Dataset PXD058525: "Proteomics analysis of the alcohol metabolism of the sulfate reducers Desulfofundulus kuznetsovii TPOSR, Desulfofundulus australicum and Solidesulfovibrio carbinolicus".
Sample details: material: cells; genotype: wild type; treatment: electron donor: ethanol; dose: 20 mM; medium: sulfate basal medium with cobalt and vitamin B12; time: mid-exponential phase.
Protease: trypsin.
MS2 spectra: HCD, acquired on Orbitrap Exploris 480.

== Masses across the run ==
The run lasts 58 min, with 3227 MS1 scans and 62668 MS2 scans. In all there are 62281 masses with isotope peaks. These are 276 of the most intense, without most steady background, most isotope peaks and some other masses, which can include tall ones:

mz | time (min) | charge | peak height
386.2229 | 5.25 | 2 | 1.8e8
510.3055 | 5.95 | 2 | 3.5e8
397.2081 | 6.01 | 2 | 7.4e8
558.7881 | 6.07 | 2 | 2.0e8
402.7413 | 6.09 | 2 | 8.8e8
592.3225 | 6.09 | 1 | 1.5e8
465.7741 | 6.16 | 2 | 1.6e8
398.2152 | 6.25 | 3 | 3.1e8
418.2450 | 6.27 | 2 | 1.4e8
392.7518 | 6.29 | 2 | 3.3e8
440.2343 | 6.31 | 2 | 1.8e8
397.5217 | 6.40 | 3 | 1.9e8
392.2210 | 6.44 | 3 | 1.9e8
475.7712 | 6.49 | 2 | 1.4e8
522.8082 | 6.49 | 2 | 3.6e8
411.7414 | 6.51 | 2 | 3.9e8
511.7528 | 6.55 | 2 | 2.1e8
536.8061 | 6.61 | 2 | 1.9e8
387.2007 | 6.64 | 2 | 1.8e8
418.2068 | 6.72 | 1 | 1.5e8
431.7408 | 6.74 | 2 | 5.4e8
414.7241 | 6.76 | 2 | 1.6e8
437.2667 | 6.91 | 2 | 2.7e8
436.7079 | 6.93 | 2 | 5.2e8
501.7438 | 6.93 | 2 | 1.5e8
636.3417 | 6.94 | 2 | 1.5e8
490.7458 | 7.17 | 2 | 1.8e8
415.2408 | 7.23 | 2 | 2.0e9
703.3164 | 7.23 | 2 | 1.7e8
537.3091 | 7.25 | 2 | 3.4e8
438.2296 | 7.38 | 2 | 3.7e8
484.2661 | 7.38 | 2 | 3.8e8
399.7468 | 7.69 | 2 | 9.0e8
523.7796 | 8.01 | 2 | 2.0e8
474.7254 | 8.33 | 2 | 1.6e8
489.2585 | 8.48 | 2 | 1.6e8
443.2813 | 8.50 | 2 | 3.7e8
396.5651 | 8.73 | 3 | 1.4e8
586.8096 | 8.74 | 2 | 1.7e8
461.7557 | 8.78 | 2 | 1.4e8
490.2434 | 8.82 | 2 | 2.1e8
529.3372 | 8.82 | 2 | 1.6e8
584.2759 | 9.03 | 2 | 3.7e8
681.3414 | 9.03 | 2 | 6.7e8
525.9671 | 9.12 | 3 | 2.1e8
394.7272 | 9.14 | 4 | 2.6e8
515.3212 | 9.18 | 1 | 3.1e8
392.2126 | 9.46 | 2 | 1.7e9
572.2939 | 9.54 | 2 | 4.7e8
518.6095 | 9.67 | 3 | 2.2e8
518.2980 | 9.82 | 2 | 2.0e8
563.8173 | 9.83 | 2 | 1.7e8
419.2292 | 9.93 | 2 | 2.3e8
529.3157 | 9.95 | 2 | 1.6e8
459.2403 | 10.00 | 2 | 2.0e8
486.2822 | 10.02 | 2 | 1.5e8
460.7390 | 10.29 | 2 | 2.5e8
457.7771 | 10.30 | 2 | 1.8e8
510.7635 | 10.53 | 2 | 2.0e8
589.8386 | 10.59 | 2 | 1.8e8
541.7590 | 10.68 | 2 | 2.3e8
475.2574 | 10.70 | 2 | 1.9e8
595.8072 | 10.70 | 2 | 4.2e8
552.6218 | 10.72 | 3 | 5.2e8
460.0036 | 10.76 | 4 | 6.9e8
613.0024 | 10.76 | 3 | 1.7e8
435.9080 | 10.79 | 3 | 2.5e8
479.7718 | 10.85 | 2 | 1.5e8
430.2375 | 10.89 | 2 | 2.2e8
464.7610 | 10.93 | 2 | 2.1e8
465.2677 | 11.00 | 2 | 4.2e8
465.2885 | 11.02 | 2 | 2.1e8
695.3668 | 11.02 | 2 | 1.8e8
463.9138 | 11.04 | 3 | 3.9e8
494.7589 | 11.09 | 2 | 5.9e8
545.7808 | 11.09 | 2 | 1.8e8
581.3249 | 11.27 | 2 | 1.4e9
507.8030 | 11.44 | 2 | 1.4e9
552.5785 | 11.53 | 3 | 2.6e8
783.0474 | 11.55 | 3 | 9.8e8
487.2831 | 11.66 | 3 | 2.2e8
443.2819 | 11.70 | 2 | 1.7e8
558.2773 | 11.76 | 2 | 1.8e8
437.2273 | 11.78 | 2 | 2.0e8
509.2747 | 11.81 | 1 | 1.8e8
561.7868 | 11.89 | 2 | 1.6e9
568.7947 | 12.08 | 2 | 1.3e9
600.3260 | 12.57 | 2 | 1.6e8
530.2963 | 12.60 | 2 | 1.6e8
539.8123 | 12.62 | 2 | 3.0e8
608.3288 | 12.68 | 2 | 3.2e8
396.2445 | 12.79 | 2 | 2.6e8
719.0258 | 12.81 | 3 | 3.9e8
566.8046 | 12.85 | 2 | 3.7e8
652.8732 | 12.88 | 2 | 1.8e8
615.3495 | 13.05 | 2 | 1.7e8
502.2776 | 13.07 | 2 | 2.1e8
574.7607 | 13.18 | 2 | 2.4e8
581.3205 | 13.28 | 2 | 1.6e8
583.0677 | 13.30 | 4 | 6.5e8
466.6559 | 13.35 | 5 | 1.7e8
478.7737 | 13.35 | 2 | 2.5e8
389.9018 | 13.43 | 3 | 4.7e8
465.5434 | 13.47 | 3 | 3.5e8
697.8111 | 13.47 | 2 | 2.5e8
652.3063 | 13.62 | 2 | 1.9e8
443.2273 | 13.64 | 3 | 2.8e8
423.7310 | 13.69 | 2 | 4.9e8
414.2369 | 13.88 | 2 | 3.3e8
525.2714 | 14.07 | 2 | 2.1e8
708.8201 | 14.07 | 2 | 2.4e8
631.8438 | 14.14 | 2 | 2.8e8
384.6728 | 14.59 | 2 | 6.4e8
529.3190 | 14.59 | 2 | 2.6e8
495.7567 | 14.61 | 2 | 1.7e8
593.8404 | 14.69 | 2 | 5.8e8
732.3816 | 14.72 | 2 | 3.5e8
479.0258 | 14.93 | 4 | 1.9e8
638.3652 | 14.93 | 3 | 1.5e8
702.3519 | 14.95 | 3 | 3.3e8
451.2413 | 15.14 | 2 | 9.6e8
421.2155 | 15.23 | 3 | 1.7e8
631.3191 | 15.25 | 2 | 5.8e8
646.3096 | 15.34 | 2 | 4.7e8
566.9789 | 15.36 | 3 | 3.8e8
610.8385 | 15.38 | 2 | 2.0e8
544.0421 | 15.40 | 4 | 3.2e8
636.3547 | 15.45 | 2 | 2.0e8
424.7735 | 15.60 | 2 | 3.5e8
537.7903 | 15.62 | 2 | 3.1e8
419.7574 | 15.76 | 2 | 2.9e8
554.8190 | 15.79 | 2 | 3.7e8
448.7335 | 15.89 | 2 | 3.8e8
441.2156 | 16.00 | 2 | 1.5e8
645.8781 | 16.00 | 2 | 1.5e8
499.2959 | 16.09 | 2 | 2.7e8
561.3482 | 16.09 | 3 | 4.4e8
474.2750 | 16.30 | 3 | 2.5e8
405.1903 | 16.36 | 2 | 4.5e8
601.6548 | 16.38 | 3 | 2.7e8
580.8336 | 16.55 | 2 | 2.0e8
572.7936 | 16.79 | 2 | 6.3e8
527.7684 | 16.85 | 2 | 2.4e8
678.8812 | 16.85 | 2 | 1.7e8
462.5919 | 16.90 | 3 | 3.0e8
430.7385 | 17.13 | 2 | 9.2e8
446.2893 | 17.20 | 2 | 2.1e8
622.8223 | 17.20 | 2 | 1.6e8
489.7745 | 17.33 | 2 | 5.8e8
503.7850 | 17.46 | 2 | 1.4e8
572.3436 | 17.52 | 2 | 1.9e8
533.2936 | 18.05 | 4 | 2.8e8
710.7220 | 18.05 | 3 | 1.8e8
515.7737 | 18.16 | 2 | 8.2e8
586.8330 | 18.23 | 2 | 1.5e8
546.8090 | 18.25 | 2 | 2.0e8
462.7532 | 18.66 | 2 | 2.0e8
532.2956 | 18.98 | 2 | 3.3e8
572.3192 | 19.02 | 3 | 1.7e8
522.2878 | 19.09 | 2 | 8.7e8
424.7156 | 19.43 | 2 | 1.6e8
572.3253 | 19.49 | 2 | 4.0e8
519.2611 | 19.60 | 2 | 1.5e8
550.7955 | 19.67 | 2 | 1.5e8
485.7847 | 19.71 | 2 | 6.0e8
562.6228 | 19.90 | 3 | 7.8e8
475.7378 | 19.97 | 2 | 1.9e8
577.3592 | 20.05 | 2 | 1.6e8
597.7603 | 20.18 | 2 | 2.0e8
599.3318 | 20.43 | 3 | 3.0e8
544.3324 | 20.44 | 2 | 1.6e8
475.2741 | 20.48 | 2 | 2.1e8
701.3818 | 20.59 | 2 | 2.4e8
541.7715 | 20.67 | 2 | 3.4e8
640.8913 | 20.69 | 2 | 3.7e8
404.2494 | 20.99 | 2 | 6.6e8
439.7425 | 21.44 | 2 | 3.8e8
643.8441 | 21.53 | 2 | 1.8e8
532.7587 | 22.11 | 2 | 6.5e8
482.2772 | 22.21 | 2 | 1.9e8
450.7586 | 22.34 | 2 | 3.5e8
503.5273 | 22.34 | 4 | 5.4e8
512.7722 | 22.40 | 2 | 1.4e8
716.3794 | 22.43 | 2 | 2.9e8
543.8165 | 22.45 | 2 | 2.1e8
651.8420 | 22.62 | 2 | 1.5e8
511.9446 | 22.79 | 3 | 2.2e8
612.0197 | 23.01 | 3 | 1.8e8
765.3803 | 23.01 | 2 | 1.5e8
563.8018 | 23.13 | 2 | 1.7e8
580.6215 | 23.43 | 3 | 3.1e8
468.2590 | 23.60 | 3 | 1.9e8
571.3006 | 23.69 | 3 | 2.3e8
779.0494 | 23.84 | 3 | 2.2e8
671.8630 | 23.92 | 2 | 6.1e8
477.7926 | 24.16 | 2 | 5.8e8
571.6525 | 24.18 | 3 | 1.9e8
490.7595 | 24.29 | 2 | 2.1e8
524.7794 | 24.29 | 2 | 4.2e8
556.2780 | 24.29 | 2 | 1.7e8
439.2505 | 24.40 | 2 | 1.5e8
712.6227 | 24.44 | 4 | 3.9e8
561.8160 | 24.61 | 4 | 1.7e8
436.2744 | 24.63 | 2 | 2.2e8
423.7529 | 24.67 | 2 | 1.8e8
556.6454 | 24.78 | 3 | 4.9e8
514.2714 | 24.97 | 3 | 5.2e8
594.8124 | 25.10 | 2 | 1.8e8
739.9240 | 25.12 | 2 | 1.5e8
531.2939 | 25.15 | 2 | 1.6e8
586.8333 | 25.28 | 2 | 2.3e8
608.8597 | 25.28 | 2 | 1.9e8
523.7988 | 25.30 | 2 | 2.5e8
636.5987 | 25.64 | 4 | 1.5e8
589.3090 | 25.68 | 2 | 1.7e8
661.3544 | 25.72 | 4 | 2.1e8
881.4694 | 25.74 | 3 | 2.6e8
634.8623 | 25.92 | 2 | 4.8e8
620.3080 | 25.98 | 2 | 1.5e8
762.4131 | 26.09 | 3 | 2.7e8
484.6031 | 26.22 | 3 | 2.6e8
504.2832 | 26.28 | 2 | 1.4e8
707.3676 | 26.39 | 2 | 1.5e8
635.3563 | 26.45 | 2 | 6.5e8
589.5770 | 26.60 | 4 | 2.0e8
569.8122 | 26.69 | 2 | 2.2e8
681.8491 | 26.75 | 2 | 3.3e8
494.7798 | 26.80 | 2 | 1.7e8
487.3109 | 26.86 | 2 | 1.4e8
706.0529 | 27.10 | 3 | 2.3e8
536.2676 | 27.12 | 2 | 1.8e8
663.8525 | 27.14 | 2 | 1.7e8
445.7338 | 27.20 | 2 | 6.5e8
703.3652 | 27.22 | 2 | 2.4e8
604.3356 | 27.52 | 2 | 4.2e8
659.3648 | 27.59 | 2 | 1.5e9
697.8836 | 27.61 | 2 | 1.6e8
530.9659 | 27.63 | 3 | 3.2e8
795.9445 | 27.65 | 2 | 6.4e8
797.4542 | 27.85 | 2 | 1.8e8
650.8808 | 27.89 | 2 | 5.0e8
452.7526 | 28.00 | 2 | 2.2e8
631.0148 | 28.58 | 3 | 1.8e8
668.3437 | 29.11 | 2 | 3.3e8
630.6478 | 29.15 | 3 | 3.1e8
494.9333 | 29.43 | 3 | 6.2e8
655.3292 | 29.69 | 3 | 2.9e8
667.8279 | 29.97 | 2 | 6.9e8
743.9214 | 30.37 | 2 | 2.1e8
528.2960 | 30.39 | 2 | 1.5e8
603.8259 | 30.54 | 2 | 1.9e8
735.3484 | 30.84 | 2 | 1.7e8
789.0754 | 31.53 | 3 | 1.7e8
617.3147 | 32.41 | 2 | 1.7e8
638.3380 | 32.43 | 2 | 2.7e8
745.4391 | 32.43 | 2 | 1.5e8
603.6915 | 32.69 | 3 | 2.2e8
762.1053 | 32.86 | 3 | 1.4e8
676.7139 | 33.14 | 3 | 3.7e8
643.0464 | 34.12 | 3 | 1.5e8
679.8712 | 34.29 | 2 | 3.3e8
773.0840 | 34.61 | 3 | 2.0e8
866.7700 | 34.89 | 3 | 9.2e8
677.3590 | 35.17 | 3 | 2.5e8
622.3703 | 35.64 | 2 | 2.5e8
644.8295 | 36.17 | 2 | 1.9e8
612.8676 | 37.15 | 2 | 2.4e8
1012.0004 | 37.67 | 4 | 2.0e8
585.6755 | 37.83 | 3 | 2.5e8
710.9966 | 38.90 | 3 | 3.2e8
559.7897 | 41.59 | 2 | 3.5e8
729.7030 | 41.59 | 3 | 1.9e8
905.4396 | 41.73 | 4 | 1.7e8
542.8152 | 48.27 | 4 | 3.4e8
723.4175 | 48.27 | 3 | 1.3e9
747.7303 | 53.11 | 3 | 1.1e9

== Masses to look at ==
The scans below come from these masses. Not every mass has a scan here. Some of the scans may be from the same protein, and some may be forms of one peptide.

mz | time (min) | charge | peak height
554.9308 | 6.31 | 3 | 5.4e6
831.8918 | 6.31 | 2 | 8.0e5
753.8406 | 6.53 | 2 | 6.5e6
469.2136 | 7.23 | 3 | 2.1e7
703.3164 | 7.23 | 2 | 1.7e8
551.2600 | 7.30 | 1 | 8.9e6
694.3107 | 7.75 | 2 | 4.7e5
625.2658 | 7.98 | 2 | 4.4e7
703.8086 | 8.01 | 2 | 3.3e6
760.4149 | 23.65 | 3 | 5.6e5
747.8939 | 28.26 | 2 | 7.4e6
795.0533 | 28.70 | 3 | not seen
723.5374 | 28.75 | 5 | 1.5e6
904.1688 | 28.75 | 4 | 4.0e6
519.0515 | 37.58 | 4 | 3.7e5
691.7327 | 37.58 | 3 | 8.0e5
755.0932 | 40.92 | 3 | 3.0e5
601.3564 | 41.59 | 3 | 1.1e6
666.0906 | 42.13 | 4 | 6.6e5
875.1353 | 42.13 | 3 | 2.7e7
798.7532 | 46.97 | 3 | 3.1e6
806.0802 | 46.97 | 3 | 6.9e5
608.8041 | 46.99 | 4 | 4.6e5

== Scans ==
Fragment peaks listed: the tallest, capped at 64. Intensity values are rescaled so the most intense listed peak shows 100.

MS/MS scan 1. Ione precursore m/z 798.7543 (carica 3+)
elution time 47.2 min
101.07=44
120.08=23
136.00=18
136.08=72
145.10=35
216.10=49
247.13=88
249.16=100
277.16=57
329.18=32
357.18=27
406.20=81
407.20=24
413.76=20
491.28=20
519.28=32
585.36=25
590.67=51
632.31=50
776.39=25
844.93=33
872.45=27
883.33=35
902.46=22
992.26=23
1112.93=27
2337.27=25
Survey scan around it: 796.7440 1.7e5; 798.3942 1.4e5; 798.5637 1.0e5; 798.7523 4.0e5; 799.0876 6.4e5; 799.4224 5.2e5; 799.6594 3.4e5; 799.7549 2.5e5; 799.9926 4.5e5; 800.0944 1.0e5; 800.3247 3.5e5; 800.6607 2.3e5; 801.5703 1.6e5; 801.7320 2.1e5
First choice: YIELEGAGSIDSIKETLLSQLD [60%]
Fragment annotation:
  101.07 imm. Q
  136.08 imm. Y
  216.10 SQ internal
  247.13 y2+
  249.16 a2+
  277.16 b2+
  329.18 LSQ internal
  357.18 y3-H2O+
  406.20 b3+
  519.28 b4+
  776.39 b7+
  844.93 b16-H2O++

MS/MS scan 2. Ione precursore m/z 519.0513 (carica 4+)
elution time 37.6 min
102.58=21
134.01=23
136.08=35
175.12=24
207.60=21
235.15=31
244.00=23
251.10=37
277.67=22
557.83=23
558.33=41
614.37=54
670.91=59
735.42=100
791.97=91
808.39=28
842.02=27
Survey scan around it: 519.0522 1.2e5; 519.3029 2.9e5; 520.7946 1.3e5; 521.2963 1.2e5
First choice: LDYVIEILLDRQIAKDR [90%]
Fragment annotation:
  136.08 imm. Y
  175.12 y1+
  557.83 y9++
  614.37 y10++
  670.91 y11++
  735.42 y12++
  791.97 y13++

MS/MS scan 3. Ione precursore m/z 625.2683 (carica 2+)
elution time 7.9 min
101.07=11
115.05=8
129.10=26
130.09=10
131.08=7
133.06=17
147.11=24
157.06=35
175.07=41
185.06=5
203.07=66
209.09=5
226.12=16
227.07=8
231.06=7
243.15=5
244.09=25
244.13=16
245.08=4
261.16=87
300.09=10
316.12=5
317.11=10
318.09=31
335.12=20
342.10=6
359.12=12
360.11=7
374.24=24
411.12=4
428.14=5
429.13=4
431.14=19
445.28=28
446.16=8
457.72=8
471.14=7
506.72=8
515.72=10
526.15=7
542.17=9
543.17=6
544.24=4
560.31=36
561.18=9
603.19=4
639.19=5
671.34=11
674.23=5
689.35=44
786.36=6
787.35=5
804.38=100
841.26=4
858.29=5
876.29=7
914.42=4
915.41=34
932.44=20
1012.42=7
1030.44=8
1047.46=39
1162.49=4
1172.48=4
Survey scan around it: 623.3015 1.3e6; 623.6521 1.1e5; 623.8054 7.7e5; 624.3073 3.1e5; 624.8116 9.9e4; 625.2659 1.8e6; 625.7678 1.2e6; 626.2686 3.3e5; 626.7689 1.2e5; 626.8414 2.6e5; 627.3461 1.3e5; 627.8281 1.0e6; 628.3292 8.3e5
First choice: SDDQDEDAINK [99%]
Fragment annotation:
  101.07 imm. Q
  129.10 y1-H2O+
  130.09 y1-NH3+
  147.11 y1+
  175.07 a2+
  185.06 b2-H2O+
  203.07 b2+
  227.07 DE-H2O internal
  231.06 DD internal
  243.15 y2-H2O+
  244.09 DQ internal
  244.13 y2-NH3+
  245.08 DE internal
  261.16 y2+
  300.09 b3-H2O+
  316.12 EDA internal
  318.09 b3+
  342.10 DED-H2O internal
  359.12 DDQ internal
  360.11 DED internal
  374.24 y3+
  428.14 b4-H2O+
  429.13 b4-NH3+
  431.14 DEDA internal
  445.28 y4+
  446.16 b4+
  457.72 y8-H2O++
  515.72 y9-NH3++
  543.17 b5-H2O+
  560.31 y5+
  561.18 b5+
  671.34 y6-H2O+
  689.35 y6+
  786.36 y7-H2O+
  787.35 y7-NH3+
  804.38 y7+
  858.29 b8-H2O+
  876.29 b8+
  914.42 y8-H2O+
  915.41 y8-NH3+
  932.44 y8+
  1030.44 y9-NH3+
  1047.46 y9+
  1162.49 y10+

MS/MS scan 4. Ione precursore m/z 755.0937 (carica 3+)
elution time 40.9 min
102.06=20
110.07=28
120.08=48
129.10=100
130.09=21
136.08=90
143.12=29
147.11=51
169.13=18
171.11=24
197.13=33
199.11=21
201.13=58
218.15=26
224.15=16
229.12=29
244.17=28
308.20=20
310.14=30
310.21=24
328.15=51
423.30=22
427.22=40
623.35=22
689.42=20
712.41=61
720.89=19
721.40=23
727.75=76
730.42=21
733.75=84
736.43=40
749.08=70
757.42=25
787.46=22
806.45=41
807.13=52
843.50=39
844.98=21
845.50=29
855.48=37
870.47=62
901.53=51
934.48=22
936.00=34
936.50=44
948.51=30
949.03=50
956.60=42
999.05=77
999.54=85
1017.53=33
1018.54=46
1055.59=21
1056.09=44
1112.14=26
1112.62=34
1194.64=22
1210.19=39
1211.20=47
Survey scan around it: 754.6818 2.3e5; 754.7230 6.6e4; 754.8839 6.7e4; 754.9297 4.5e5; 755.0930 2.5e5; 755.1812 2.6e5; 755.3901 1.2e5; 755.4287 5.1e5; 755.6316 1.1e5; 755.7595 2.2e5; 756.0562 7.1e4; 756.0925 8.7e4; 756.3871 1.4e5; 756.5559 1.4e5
First choice: EGM[Oxidation]KLDYVIEILLDRQIAK [90%]
Fragment annotation:
  102.06 a1+
  129.10 y1-H2O+
  130.09 y1-NH3+
  136.08 imm. Y
  147.11 y1+
  201.13 y2-NH3+
  218.15 y2+
  308.20 y5++
  712.41 y6-H2O+
  730.42 y6+
  733.75 parent-CH4SO+++
  749.08 parent-H2O+++
  787.46 y13++
  843.50 y7+
  844.98 y14++
  901.53 y15++
  956.60 y8+

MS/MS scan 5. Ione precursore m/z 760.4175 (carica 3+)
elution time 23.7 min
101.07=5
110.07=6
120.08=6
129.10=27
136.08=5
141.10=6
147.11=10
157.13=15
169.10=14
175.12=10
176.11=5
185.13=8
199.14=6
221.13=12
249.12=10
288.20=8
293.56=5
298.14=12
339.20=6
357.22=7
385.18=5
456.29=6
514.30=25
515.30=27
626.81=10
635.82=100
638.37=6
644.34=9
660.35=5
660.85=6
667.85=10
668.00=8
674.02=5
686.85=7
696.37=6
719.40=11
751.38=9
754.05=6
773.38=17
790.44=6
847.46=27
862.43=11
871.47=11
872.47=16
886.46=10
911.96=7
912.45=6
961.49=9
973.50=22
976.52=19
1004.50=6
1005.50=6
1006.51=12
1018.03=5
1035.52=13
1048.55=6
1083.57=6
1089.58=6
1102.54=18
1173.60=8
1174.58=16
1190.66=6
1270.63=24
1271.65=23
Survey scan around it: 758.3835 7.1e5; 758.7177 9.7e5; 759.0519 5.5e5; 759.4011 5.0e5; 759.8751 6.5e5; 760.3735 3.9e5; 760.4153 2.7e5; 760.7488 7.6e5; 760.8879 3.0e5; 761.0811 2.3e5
First choice: LAGEGKTKYIELEGAGSIDSIK [90%]
Fragment annotation:
  129.10 y1-H2O+
  136.08 imm. Y
  147.11 y1+
  157.13 a2+
  185.13 b2+
  719.40 y7+
  790.44 y8+
  847.46 y9+
  976.52 y10+
  1083.57 y21++
  1089.58 y11+
  1190.66 b11+

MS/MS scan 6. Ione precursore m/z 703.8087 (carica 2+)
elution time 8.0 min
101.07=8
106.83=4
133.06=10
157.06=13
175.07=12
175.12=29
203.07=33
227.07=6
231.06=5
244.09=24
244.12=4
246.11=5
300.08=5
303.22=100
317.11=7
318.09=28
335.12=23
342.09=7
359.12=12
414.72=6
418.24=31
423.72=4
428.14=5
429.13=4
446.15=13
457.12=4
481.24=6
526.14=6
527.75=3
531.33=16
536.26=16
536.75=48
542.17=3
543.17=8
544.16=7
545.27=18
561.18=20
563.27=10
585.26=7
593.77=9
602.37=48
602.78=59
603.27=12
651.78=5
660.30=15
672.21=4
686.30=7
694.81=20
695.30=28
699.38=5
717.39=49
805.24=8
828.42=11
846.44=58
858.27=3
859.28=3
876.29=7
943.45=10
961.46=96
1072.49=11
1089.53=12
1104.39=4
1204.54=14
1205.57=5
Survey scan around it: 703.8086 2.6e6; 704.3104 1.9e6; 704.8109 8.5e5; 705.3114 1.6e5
Against scan 3, this peptide measures about 157.08 Da heavier. Shared peaks include scan 3's b2+, b3+, b4+, b5+ and b8+. Shifted by that mass: scan 3's y2+ to 418.24 (y3+ here), y3+ to 531.33 (y4+ here), y4+ to 602.37 (y5+ here), y5+ to 717.39 (y6+ here), y6+ to 846.44 (y7+ here).
First choice: SDDQDEDAIN[Deamidated]KR [99%]
Fragment annotation:
  101.07 imm. Q
  175.07 a2+
  175.12 y1+
  203.07 b2+
  231.06 DD internal
  244.09 DQ internal
  300.08 b3-H2O+
  303.22 y2+
  318.09 b3+
  359.12 DDQ internal
  414.72 y7-H2O++
  418.24 y3+
  423.72 y7++
  428.14 b4-H2O+
  446.15 b4+
  481.24 y8++
  531.33 y4+
  536.26 y9-H2O++
  536.75 y9-NH3++
  543.17 b5-H2O+
  544.16 b5-NH3+
  545.27 y9++
  561.18 b5+
  593.77 y10-H2O++
  602.37 y5+
  602.78 y10++
  651.78 y11-NH3++
  660.30 y11++
  672.21 b6-H2O+
  694.81 parent-H2O++
  695.30 parent-NH3++
  699.38 y6-H2O+
  717.39 y6+
  805.24 b7+
  828.42 y7-H2O+
  846.44 y7+
  876.29 b8+
  943.45 y8-H2O+
  961.46 y8+
  1072.49 y9-NH3+
  1089.53 y9+
  1104.39 b10+
  1204.54 y10+

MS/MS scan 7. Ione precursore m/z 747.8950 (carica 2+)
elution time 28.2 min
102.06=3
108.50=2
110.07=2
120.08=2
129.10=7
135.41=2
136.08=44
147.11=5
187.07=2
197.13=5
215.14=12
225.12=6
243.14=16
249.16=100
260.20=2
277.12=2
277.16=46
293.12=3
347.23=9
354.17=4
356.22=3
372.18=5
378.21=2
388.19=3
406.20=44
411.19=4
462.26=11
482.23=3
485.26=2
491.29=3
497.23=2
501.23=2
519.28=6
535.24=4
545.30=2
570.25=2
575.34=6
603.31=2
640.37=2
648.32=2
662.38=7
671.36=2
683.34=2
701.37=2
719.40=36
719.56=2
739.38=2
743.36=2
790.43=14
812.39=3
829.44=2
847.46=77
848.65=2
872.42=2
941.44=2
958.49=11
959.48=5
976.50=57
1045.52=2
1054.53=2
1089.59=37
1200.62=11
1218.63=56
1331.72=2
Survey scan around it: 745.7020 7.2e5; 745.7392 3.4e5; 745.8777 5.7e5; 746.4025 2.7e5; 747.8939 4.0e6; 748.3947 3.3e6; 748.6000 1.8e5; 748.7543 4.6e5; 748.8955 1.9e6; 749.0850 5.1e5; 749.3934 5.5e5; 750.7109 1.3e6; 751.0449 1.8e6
Against scan 5, this peptide measures about 784.46 Da lighter. The peaks in common include that scan's y1+, y7+, y8+, y9+, y10+ and y11+. Shifted by that mass: that scan's b11+ to 406.20 (b3+ here).
First choice: YIELEGAGSIDSIK [99%]
Fragment annotation:
  102.06 imm. E
  129.10 y1-H2O+
  136.08 imm. Y
  147.11 y1+
  187.07 EG internal
  215.14 IE-CO internal
  225.12 IE-H2O internal
  243.14 IE internal
  249.16 a2+
  260.20 y2+
  277.16 b2+
  347.23 y3+
  354.17 ELE-H2O internal
  356.22 IEL internal
  372.18 ELE internal
  378.21 a3+
  388.19 b3-H2O+
  406.20 b3+
  462.26 y4+
  485.26 IELE internal
  491.29 a4+
  519.28 b4+
  545.30 y11++
  575.34 y5+
  648.32 b5+
  662.38 y6+
  719.40 y7+
  739.38 parent-NH3++
  790.43 y8+
  829.44 y9-H2O+
  847.46 y9+
  958.49 y10-H2O+
  959.48 y10-NH3+
  976.50 y10+
  1089.59 y11+
  1200.62 y12-H2O+
  1218.63 y12+
  1331.72 y13+

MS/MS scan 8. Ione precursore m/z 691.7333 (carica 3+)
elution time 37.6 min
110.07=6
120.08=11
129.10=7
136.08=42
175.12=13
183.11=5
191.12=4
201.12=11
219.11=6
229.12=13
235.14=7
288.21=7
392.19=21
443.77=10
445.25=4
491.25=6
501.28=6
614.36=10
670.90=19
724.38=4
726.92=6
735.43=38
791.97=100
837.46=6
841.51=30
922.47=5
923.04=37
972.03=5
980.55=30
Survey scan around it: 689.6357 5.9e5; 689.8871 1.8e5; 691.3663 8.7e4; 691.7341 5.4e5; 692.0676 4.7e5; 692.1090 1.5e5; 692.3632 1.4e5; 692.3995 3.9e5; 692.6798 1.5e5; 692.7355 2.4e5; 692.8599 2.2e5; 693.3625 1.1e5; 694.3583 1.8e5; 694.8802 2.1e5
The same neutral mass as scan 2, at another charge and at about the same time. Shared peaks include that scan's y1+, y10++, y11++, y12++ and y13++.
First choice: LDYVIEILLDRQIAKDR [99%]
Fragment annotation:
  136.08 imm. Y
  175.12 y1+
  201.12 a2+
  229.12 b2+
  392.19 b3+
  443.77 y7++
  491.25 b4+
  501.28 y8++
  614.36 y10++
  670.90 y11++
  726.92 y12-NH3++
  735.43 y12++
  791.97 y13++
  841.51 y14++
  923.04 y15++
  972.03 y16-NH3++
  980.55 y16++

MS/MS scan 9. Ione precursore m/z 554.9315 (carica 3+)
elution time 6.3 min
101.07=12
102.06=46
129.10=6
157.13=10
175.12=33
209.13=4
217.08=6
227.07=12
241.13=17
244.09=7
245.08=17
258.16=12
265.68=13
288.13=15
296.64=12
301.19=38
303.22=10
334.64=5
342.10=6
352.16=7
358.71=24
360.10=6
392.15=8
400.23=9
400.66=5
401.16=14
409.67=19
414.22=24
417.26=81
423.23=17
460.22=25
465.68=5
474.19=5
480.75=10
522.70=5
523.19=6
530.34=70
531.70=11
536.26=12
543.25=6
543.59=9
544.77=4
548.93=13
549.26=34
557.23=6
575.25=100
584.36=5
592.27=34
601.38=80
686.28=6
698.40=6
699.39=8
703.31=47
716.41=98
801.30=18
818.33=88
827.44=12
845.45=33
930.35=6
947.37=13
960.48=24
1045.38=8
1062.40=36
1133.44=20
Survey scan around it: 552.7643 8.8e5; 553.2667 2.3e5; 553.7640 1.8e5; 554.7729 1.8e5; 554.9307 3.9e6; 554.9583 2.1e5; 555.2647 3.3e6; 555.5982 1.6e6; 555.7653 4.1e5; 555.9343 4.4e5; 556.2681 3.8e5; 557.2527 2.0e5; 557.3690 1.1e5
First choice: TRSDDQDEDAINKR [99%]
Fragment annotation:
  101.07 imm. Q
  102.06 imm. E
  175.12 y1+
  209.13 y3++
  217.08 DE-CO internal
  227.07 DE-H2O internal
  241.13 b2-NH3+
  244.09 DQ internal
  245.08 DE internal
  258.16 b2+
  265.68 y4++
  288.13 b5++
  301.19 y5++
  303.22 y2+
  342.10 DED-H2O internal
  352.16 b6++
  358.71 y6++
  360.10 DED internal
  400.23 y3-NH3+
  400.66 b7-H2O++
  401.16 b7-NH3++
  409.67 b7++
  414.22 y7-H2O++
  417.26 y3+
  423.23 y7++
  460.22 b4+
  465.68 b8-NH3++
  474.19 b8++
  480.75 y8++
  522.70 b9-H2O++
  523.19 b9-NH3++
  530.34 y4+
  531.70 b9++
  536.26 y9-NH3++
  544.77 y9++
  548.93 parent-H2O+++
  549.26 parent-NH3+++
  557.23 b5-H2O+
  575.25 b5+
  584.36 y5-NH3+
  601.38 y5+
  686.28 b6-NH3+
  698.40 y6-H2O+
  699.39 y6-NH3+
  703.31 b6+
  716.41 y6+
  801.30 b7-NH3+
  818.33 b7+
  827.44 y7-H2O+
  845.45 y7+
  930.35 b8-NH3+
  947.37 b8+
  960.48 y8+
  1045.38 b9-NH3+
  1062.40 b9+
  1133.44 b10+

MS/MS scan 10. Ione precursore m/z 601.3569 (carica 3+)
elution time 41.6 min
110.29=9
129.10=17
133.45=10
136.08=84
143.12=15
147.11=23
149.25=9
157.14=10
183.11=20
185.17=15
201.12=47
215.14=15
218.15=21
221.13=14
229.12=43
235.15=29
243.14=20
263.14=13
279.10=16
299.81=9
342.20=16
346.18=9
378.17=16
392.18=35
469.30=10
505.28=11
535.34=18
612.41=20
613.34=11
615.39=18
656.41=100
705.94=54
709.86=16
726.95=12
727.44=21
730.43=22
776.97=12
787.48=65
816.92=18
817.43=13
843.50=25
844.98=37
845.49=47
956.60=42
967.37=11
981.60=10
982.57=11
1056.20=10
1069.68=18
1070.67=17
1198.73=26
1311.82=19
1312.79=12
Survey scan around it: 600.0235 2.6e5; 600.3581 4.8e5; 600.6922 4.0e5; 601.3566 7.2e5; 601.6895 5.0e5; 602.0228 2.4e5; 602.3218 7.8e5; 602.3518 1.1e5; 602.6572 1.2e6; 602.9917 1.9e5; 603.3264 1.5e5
Against scan 8, this peptide measures about 271.13 Da lighter. Recurring here: that scan's b2+ and b3+. Moved by the same mass, divided by the ion's charge: scan 8's y11++ to 535.34 (y9++ here), y13++ to 656.41 (y11++ here), y14++ to 705.94 (y12++ here), y15++ to 787.48 (y13++ here), y16++ to 844.98 (y14++ here).
First choice: LDYVIEILLDRQIAK [99%]
Fragment annotation:
  129.10 y1-H2O+
  136.08 imm. Y
  147.11 y1+
  201.12 a2+
  215.14 IE-CO internal
  218.15 y2+
  229.12 b2+
  235.15 YV-CO internal
  243.14 IE internal
  263.14 YV internal
  279.10 DY internal
  342.20 VIE internal
  378.17 DYV internal
  392.18 b3+
  535.34 y9++
  615.39 y5+
  656.41 y11++
  705.94 y12++
  730.43 y6+
  787.48 y13++
  843.50 y7+
  844.98 y14++
  845.49 y14++ iso1
  956.60 y8+
  1069.68 y9+
  1198.73 y10+
  1311.82 y11+

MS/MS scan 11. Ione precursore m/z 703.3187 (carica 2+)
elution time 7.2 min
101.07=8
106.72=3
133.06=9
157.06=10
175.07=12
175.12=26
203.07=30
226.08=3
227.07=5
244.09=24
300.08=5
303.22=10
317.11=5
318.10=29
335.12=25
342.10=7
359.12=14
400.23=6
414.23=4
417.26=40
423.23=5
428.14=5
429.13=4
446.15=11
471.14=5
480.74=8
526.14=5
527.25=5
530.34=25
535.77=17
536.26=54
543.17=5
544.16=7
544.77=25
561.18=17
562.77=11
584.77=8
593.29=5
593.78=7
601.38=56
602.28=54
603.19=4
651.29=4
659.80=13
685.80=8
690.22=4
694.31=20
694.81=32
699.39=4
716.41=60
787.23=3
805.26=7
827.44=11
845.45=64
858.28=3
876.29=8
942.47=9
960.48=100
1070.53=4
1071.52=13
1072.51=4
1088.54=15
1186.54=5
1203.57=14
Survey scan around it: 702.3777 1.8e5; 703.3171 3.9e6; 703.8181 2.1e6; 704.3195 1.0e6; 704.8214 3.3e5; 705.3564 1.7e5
Relative to scan 6, this peptide measures about 0.98 Da lighter. The peaks in common include that scan's b2+, b3+, b4+, b5+, b7+, b8+, y1+ and y2+. Shifted by that mass: scan 6's y3+ to 417.26, y4+ to 530.34, y5+ to 601.38, y6+ to 716.41, y7+ to 845.45.
First choice: SDDQDEDAINKR [99%]
Fragment annotation:
  101.07 imm. Q
  175.07 a2+
  175.12 y1+
  203.07 b2+
  244.09 DQ internal
  300.08 b3-H2O+
  303.22 y2+
  318.10 b3+
  359.12 DDQ internal
  400.23 y3-NH3+
  414.23 y7-H2O++
  417.26 y3+
  423.23 y7++
  428.14 b4-H2O+
  429.13 b4-NH3+
  446.15 b4+
  480.74 y8++
  530.34 y4+
  535.77 y9-H2O++
  536.26 y9-NH3++
  543.17 b5-H2O+
  544.16 b5-NH3+
  544.77 y9++
  561.18 b5+
  593.29 y10-H2O++
  593.78 y10-NH3++
  601.38 y5+
  602.28 y10++
  651.29 y11-NH3++
  659.80 y11++
  690.22 b6+
  694.31 parent-H2O++
  694.81 parent-NH3++
  699.39 y6-NH3+
  716.41 y6+
  805.26 b7+
  827.44 y7-H2O+
  845.45 y7+
  858.28 b8-H2O+
  876.29 b8+
  942.47 y8-H2O+
  960.48 y8+
  1070.53 y9-H2O+
  1071.52 y9-NH3+
  1088.54 y9+
  1186.54 y10-NH3+
  1203.57 y10+

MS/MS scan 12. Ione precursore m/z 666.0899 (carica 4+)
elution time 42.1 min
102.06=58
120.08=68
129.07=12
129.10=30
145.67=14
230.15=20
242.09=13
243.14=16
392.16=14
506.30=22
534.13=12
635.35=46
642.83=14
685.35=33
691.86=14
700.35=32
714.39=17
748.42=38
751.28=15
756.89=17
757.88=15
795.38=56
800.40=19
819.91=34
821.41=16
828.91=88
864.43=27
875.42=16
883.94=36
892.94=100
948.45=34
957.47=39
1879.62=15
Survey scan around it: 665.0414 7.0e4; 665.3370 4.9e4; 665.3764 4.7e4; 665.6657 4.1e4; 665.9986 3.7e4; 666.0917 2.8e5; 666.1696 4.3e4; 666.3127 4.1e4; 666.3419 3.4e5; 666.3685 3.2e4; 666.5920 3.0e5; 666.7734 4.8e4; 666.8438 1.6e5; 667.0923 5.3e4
First choice: TKYIELEGAGSIDSIKETLLSQLD and a calcium ion in place of two protons (+37.947 Da), position not fixed by the fragments [40%]
Fragment annotation:
  102.06 imm. E
  129.07 GA internal
  230.15 b2+
  243.14 IE internal
  506.30 b4+
  635.35 b5+
  642.83 y11++
  700.35 y12++
  748.42 b6+
  800.40 y14++
  819.91 y15-H2O++
  828.91 y15++
  864.43 y16++
  883.94 y17-H2O++
  892.94 y17++
  948.45 y18-H2O++
  957.47 y18++

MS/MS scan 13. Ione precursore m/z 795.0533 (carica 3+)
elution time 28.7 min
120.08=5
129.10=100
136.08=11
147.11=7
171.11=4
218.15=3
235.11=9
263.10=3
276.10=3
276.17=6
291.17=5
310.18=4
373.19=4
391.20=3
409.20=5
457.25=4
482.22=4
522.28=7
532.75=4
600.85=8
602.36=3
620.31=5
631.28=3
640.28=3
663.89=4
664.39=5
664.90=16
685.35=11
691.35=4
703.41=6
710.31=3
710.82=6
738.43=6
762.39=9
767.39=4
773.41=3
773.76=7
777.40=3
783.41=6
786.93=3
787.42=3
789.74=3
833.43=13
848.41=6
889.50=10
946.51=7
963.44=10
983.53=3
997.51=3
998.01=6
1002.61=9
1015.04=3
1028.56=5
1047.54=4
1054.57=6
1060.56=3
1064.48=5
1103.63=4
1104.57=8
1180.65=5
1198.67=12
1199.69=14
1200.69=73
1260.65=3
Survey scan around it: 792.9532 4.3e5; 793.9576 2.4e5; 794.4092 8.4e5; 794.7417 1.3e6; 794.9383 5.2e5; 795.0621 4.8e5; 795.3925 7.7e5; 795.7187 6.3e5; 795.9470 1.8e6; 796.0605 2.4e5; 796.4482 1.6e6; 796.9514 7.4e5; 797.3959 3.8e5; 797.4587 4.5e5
First choice: RHDIYYDTNTGTLAAAYFYK [99%]
Fragment annotation:
  120.08 imm. F
  129.10 y1-H2O+
  136.08 imm. Y
  147.11 y1+
  310.18 y2+
  373.19 y6-NH3++
  409.20 b3+
  457.25 y3+
  482.22 b7++
  522.28 b4+
  532.75 b8++
  620.31 y4+
  631.28 b10-H2O++
  640.28 b10++
  685.35 b5+
  691.35 y5+
  710.31 b12-H2O++
  710.82 b12-NH3++
  762.39 y6+
  833.43 y7+
  848.41 b6+
  946.51 y8+
  963.44 b7+
  1047.54 y9+
  1064.48 b8+
  1104.57 y10+
Likely also present: DFKPTLSVTAAELAK [z=2] - y2+ 218.15, b2+ 263.10, b3+ 391.20, y7+ 703.41, y9+ 889.50, y12+ 1200.69, b12+ 1260.65

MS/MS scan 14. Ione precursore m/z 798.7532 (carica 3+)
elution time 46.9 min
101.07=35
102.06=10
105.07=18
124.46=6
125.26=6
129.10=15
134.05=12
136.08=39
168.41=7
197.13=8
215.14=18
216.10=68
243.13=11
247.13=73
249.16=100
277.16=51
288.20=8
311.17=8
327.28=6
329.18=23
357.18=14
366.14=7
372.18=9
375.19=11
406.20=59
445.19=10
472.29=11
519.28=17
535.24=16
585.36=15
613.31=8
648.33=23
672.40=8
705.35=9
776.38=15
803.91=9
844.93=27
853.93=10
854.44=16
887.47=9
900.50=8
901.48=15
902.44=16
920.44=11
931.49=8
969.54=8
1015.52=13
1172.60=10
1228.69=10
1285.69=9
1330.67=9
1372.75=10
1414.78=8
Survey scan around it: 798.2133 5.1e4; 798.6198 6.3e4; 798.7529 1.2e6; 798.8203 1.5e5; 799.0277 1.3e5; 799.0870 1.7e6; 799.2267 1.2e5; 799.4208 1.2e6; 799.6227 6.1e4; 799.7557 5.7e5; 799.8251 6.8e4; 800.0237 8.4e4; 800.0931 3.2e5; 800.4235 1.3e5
Relative to scan 7, this peptide measures about 899.46 Da heavier. Recurring here: that scan's b2+, b3+, b4+ and b5+.
First choice: YIELEGAGSIDSIKETLLSQLD [99%]
Fragment annotation:
  101.07 imm. Q
  102.06 imm. E
  134.05 y1+
  136.08 imm. Y
  215.14 TL internal
  216.10 SQ internal
  243.13 IE internal
  247.13 y2+
  249.16 a2+
  277.16 b2+
  311.17 LSQ-H2O internal
  329.18 LSQ internal
  357.18 y3-H2O+
  372.18 ELE internal
  375.19 y3+
  406.20 b3+
  445.19 y4-NH3+
  519.28 b4+
  648.33 b5+
  705.35 b6+
  776.38 b7+
  844.93 b16-H2O++
  853.93 b16++
  854.44 b16++ iso1
  901.48 b17-H2O++
  902.44 b9-H2O+
  920.44 b9+
  1015.52 b10-H2O+
  1228.69 y11-H2O+
  1330.67 b13-H2O+

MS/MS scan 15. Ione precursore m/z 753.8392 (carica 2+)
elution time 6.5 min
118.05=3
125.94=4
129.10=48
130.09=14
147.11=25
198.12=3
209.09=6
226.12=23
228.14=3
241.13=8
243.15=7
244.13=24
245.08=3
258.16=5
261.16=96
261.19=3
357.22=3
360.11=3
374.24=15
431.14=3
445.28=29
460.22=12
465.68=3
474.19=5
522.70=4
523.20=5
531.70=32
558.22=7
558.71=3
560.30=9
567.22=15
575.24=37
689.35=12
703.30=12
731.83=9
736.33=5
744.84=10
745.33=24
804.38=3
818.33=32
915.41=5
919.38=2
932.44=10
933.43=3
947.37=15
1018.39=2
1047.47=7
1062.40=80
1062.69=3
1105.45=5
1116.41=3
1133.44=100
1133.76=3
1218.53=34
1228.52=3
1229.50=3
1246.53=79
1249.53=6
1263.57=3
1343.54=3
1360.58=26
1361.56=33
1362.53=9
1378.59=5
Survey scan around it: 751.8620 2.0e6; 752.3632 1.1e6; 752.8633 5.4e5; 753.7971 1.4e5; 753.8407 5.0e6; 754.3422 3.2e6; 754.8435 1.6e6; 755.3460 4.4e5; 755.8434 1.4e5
Relative to scan 9, this peptide measures about 156.11 Da lighter. The peaks in common include scan 9's b5+, b6+, b7+, b8+, b8++, b9+, b9++ and b10+. Moved by the same mass: scan 9's y2+ to 147.11 (y1+ here), y3+ to 261.16 (y2+ here), y4+ to 374.24 (y3+ here), y5+ to 445.28 (y4+ here), y6+ to 560.30 (y5+ here).
First choice: TRSDDQDEDAINK [99%]
Fragment annotation:
  129.10 y1-H2O+
  130.09 y1-NH3+
  147.11 y1+
  228.14 IN internal
  241.13 b2-NH3+
  243.15 y2-H2O+
  244.13 y2-NH3+
  245.08 DE internal
  258.16 b2+
  261.16 y2+
  357.22 y3-NH3+
  360.11 DED internal
  374.24 y3+
  431.14 DEDA internal
  445.28 y4+
  460.22 b4+
  465.68 b8-NH3++
  474.19 b8++
  522.70 b9-H2O++
  523.20 b9-NH3++
  531.70 b9++
  558.22 b5-NH3+
  558.71 b10-NH3++
  560.30 y5+
  567.22 b10++
  575.24 b5+
  689.35 y6+
  703.30 b6+
  744.84 parent-H2O++
  745.33 parent-NH3++
  804.38 y7+
  818.33 b7+
  915.41 y8-NH3+
  919.38 a8+
  932.44 y8+
  947.37 b8+
  1047.47 y9+
  1062.40 b9+
  1105.45 a10+
  1116.41 b10-NH3+
  1133.44 b10+
  1218.53 a11+
  1228.52 b11-H2O+
  1229.50 b11-NH3+
  1246.53 b11+
  1249.53 y11+
  1343.54 b12-NH3+
  1360.58 b12+

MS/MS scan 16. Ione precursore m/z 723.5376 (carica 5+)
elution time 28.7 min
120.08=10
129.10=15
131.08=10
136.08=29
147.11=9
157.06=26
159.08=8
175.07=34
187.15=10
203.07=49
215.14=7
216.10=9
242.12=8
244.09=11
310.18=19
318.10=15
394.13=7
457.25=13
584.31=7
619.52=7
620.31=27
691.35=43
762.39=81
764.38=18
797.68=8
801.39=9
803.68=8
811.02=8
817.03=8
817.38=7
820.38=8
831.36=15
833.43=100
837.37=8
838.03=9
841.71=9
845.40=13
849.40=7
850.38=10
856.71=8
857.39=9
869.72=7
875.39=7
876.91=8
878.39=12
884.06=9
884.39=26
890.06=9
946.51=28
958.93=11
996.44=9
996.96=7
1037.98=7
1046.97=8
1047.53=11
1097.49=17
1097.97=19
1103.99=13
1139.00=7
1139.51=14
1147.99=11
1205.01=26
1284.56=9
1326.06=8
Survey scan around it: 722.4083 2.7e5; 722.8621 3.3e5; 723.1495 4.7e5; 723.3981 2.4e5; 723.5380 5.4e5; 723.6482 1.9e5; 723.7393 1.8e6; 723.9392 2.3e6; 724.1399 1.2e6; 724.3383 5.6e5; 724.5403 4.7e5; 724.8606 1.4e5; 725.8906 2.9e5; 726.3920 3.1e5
Compared with scan 13, the neutral mass is about 1230.51 Da heavier. Shared peaks include that scan's y1+, y2+, y3+, y4+, y5+, y6+, y7+ and y8+. Shifted by that mass, divided by the ion's charge: scan 13's b7++ to 1097.49 (b18++ here), b8++ to 1147.99 (b19++ here).
First choice: SDDQDEDAINKRHDIYYDTNTGTLAAAYFYK [99%]
Fragment annotation:
  120.08 imm. F
  129.10 y1-H2O+
  131.08 TG-CO internal
  136.08 imm. Y
  147.11 y1+
  159.08 TG internal
  175.07 a2+
  187.15 TL-CO internal
  203.07 b2+
  215.14 TL internal
  216.10 TN internal
  244.09 DQ internal
  310.18 y2+
  318.10 b3+
  457.25 y3+
  620.31 y4+
  691.35 y5+
  762.39 y6+
  803.68 b20+++
  833.43 y7+
  837.37 b21+++
  876.91 b15++
  890.06 b23+++
  946.51 y8+
  1097.49 b18++
  1139.00 b19-H2O++
  1139.51 b19-H2O++ iso1
  1147.99 b19++
  1205.01 b20++
  1326.06 b23-NH3++

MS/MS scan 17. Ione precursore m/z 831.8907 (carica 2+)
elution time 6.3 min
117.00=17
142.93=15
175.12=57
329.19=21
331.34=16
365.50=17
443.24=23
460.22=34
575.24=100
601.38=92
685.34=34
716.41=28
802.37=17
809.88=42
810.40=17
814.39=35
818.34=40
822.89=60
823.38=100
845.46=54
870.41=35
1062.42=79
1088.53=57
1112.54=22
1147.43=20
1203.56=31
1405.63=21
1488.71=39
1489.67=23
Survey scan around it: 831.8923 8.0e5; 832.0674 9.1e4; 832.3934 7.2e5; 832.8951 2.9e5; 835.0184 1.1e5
The same neutral mass as scan 9, in a different charge state and at about the same time. Shared peaks include that scan's b4+, b5+, b7+, b9+, y1+, y5+, y6+ and y7+.
First choice: TRSDDQDEDAINKR [99%]
Fragment annotation:
  175.12 y1+
  460.22 b4+
  575.24 b5+
  601.38 y5+
  716.41 y6+
  818.34 b7+
  822.89 parent-H2O++
  823.38 parent-NH3++
  845.46 y7+
  1062.42 b9+
  1088.53 y9+
  1203.56 y10+
  1405.63 y12+

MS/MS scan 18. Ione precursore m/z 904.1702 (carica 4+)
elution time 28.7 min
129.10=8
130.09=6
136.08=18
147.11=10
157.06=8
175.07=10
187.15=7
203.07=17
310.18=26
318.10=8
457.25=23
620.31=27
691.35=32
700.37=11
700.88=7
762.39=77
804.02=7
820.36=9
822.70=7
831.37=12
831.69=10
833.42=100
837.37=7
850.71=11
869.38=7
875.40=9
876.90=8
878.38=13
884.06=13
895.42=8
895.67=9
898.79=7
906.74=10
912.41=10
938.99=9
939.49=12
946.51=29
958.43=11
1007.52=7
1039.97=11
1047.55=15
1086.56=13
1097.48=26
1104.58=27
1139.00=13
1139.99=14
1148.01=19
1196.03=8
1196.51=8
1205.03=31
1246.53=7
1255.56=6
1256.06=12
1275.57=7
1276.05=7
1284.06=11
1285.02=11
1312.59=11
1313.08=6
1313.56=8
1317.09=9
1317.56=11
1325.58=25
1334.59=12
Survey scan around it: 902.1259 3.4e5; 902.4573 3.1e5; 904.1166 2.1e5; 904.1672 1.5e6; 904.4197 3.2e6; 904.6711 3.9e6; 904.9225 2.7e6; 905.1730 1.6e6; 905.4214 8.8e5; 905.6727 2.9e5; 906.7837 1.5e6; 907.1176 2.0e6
The same neutral mass as scan 16, in a different charge state and at about the same time. Recurring here: that scan's y1+, y2+, y3+, y4+, y5+, y6+, y7+ and y8+.
First choice: SDDQDEDAINKRHDIYYDTNTGTLAAAYFYK [99%]
Fragment annotation:
  129.10 y1-H2O+
  130.09 y1-NH3+
  136.08 imm. Y
  147.11 y1+
  175.07 a2+
  203.07 b2+
  310.18 y2+
  318.10 b3+
  457.25 y3+
  620.31 y4+
  691.35 y5+
  762.39 y6+
  820.36 b14++
  833.42 y7+
  837.37 b21+++
  876.90 b15++
  946.51 y8+
  958.43 b16++
  1039.97 b17++
  1047.55 y9+
  1086.56 y10-H2O+
  1097.48 b18++
  1104.58 y10+
  1139.00 b19-H2O++
  1148.01 b19++
  1196.03 b20-H2O++
  1196.51 b20-NH3++
  1205.03 b20++
  1246.53 b21-H2O++
  1255.56 b21++
  1256.06 b21++ iso1
  1284.06 b22++
  1325.58 b23-H2O++
  1334.59 b23++

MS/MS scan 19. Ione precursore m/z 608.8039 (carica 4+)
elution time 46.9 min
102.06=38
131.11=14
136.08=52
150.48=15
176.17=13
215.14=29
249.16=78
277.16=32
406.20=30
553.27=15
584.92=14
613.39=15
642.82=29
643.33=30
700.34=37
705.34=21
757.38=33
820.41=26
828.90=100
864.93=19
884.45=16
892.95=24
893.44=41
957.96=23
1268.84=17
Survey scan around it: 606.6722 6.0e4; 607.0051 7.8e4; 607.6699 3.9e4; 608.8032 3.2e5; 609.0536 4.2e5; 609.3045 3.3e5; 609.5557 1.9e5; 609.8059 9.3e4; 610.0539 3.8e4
First choice: YIELEGAGSIDSIKETLLSQLD with a calcium ion in place of two protons (+37.947 Da) (unlocalised) [40%]
Fragment annotation:
  102.06 imm. E
  136.08 imm. Y
  215.14 TL internal
  249.16 a2+
  277.16 b2+
  406.20 b3+
  642.82 y11++
  643.33 y11++ iso1
  700.34 y12++
  705.34 b6+
  828.90 y15++
  892.95 y17++
  893.44 y17++ iso1

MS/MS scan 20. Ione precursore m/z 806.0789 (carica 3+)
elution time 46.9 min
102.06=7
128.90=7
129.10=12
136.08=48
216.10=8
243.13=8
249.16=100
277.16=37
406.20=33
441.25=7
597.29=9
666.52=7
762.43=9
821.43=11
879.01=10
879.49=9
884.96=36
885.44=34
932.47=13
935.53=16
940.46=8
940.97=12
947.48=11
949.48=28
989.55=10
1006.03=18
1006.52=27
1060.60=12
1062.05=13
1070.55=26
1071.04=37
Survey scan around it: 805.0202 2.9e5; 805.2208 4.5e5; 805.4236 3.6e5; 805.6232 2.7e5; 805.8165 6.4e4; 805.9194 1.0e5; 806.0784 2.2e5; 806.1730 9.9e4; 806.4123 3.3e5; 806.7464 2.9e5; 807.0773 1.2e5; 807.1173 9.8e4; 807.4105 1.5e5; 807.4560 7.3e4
First choice: YIELEGAGSIDSIKETLLSQLD + a sodium ion in place of a proton (+21.982 Da) (site open) [40%]
Fragment annotation:
  102.06 imm. E
  136.08 imm. Y
  216.10 SQ internal
  243.13 IE internal
  249.16 a2+
  277.16 b2+
  406.20 b3+
  597.29 y5+
  884.96 y17++
  940.46 y8+
  940.97 y18-NH3++
  949.48 y18++
  1006.03 y19++
  1006.52 y19++ iso1
  1070.55 y20++
  1071.04 y20++ iso1

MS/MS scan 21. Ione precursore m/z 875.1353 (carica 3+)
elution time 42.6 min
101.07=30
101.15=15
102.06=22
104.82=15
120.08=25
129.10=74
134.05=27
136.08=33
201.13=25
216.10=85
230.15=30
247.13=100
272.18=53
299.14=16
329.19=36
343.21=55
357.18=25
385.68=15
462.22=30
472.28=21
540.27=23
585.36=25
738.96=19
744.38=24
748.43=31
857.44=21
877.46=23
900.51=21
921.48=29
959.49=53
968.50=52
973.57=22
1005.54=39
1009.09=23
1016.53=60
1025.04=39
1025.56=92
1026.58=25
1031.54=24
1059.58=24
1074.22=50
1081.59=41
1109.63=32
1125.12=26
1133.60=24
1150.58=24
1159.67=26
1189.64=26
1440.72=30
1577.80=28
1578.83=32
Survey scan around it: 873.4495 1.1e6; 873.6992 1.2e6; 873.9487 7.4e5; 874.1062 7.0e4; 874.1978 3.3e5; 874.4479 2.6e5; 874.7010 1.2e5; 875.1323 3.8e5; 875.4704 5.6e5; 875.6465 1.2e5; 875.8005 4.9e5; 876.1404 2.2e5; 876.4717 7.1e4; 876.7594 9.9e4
Against scan 14, this peptide measures about 229.15 Da heavier. Recurring here: that scan's y1+ and y2+. Moved by the same mass, divided by the ion's charge: that scan's b4+ to 748.43 (b6+ here), b5+ to 877.46 (b7+ here), b7+ to 1005.54 (b9+ here), b16++ to 968.50 (b18++ here).
First choice: TKYIELEGAGSIDSIKETLLSQLD [99%]
Fragment annotation:
  101.07 imm. Q
  102.06 imm. E
  134.05 y1+
  136.08 imm. Y
  216.10 AGS internal
  230.15 b2+
  247.13 y2+
  329.19 LSQ internal
  357.18 y3-H2O+
  462.22 y4+
  472.28 IKET internal
  748.43 b6+
  877.46 b7+
  959.49 b18-H2O++
  968.50 b18++
  1005.54 b9+
  1016.53 b19-NH3++
  1025.04 b19++
  1081.59 b20++
  1125.12 b21++
  1159.67 y10+
  1577.80 b15+

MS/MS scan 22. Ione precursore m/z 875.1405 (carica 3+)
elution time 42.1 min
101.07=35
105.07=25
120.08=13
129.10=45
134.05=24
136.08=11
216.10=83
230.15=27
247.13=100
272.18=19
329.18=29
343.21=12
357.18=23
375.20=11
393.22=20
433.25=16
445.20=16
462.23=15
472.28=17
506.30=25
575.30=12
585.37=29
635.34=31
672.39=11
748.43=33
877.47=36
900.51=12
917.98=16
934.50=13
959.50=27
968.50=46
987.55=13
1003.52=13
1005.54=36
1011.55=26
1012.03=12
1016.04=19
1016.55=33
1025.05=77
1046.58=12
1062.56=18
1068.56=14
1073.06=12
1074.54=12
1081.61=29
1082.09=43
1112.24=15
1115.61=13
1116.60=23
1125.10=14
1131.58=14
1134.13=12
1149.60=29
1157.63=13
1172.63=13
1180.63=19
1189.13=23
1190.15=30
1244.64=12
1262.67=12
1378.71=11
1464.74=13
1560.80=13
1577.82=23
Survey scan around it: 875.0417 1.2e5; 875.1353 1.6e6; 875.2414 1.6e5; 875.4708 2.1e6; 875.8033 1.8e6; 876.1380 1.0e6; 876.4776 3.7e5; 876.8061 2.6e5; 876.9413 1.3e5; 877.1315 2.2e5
The same precursor as scan 21. Shared peaks include that scan's b9+, b15+, b18++, b19++, b21++, y1+, y2+ and y4+.
First choice: TKYIELEGAGSIDSIKETLLSQLD [90%]
Fragment annotation:
  101.07 imm. Q
  134.05 y1+
  136.08 imm. Y
  216.10 SQ internal
  230.15 b2+
  247.13 y2+
  329.18 LSQ internal
  357.18 y3-H2O+
  375.20 y3+
  393.22 b3+
  445.20 y4-NH3+
  462.23 y4+
  472.28 IKET internal
  506.30 b4+
  575.30 y5+
  635.34 b5+
  748.43 b6+
  877.47 b7+
  917.98 b17++
  934.50 b8+
  959.50 b18-H2O++
  968.50 b18++
  1005.54 b9+
  1016.04 b19-H2O++
  1016.55 b19-NH3++
  1025.05 b19++
  1046.58 y9+
  1062.56 b10+
  1116.60 b21-NH3++
  1125.10 b21++
  1131.58 b11-H2O+
  1149.60 b11+
  1180.63 b22-NH3++
  1189.13 b22++
  1244.64 b12-H2O+
  1262.67 b12+
  1464.74 b14+
  1560.80 b15-NH3+
  1577.82 b15+

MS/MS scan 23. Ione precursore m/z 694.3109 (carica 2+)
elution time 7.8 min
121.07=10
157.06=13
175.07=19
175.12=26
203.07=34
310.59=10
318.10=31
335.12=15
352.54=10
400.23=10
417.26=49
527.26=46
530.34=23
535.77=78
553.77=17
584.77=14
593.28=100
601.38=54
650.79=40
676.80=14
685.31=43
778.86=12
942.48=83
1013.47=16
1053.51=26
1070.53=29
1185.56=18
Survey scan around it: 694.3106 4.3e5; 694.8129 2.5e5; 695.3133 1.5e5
First choice: SDDQD[Dehydrated]EDAINKR [40%]; or SDDQDED[Dehydrated]AINKR [40%]; or SDDQDE[Dehydrated]DAINKR [15%]
The doubt is over which residue is modified.
Fragment annotation (first sequence):
  175.07 a2+
  175.12 y1+
  203.07 b2+
  318.10 b3+
  400.23 y3-NH3+
  417.26 y3+
  527.26 y9-NH3++
  530.34 y4+
  535.77 y9++
  584.77 y10-NH3++
  593.28 y10++
  601.38 y5+
  650.79 y11++
  685.31 parent-H2O++
  942.48 y8+
  1053.51 y9-NH3+
  1070.53 y9+
  1185.56 y10+

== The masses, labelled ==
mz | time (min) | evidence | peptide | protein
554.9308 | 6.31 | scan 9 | TRSDDQDEDAINKR | adk
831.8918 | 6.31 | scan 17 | TRSDDQDEDAINKR | adk
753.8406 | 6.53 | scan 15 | TRSDDQDEDAINK | adk
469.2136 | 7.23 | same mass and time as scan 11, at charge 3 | SDDQDEDAINKR | adk
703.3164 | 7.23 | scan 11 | SDDQDEDAINKR | adk
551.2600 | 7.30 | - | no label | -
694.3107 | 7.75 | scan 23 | SDDQD[Dehydrated]EDAINKR (site uncertain) | adk
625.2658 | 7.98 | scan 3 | SDDQDEDAINK | adk
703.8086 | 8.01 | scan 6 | SDDQDEDAIN[Deamidated]KR | adk
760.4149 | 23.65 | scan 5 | LAGEGKTKYIELEGAGSIDSIK | adk
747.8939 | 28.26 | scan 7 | YIELEGAGSIDSIK | adk
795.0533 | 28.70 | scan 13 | RHDIYYDTNTGTLAAAYFYK | adk
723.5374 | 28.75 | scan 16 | SDDQDEDAINKRHDIYYDTNTGTLAAAYFYK | adk
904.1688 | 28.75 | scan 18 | SDDQDEDAINKRHDIYYDTNTGTLAAAYFYK | adk
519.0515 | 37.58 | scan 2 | LDYVIEILLDRQIAKDR | adk
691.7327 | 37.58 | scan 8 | LDYVIEILLDRQIAKDR | adk
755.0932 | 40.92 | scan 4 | EGM[Oxidation]KLDYVIEILLDRQIAK | adk
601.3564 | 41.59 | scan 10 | LDYVIEILLDRQIAK | adk
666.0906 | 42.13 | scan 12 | TKYIELEGAGSIDSIKETLLSQLD and a calcium ion in place of two protons (+37.947 Da), position not fixed by the fragments (only a guess) | adk, if the peptide is right
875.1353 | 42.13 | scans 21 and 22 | TKYIELEGAGSIDSIKETLLSQLD | adk
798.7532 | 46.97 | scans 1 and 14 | YIELEGAGSIDSIKETLLSQLD | adk
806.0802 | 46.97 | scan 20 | YIELEGAGSIDSIKETLLSQLD, carrying a sodium ion in place of a proton (+21.982 Da) at an undetermined site (only a guess) | adk, if the peptide is right
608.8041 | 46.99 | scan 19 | YIELEGAGSIDSIKETLLSQLD with a calcium ion in place of two protons (+37.947 Da) (unlocalised) (only a guess) | adk, if the peptide is right

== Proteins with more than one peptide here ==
- Scans 2, 3, 4, 5, 6, 7, 8, 9, 10, 11, 13, 14, 15, 16, 17, 18, 21, 22 and 23: 13 peptides of Adenylate kinase (adk, A0A4P6I2T3, Solidesulfovibrio carbinolicus). These scans cover residues 102-122, 160-192 and 194-223 of its 223 residues. Scans 1, 12, 19 and 20 may belong here too.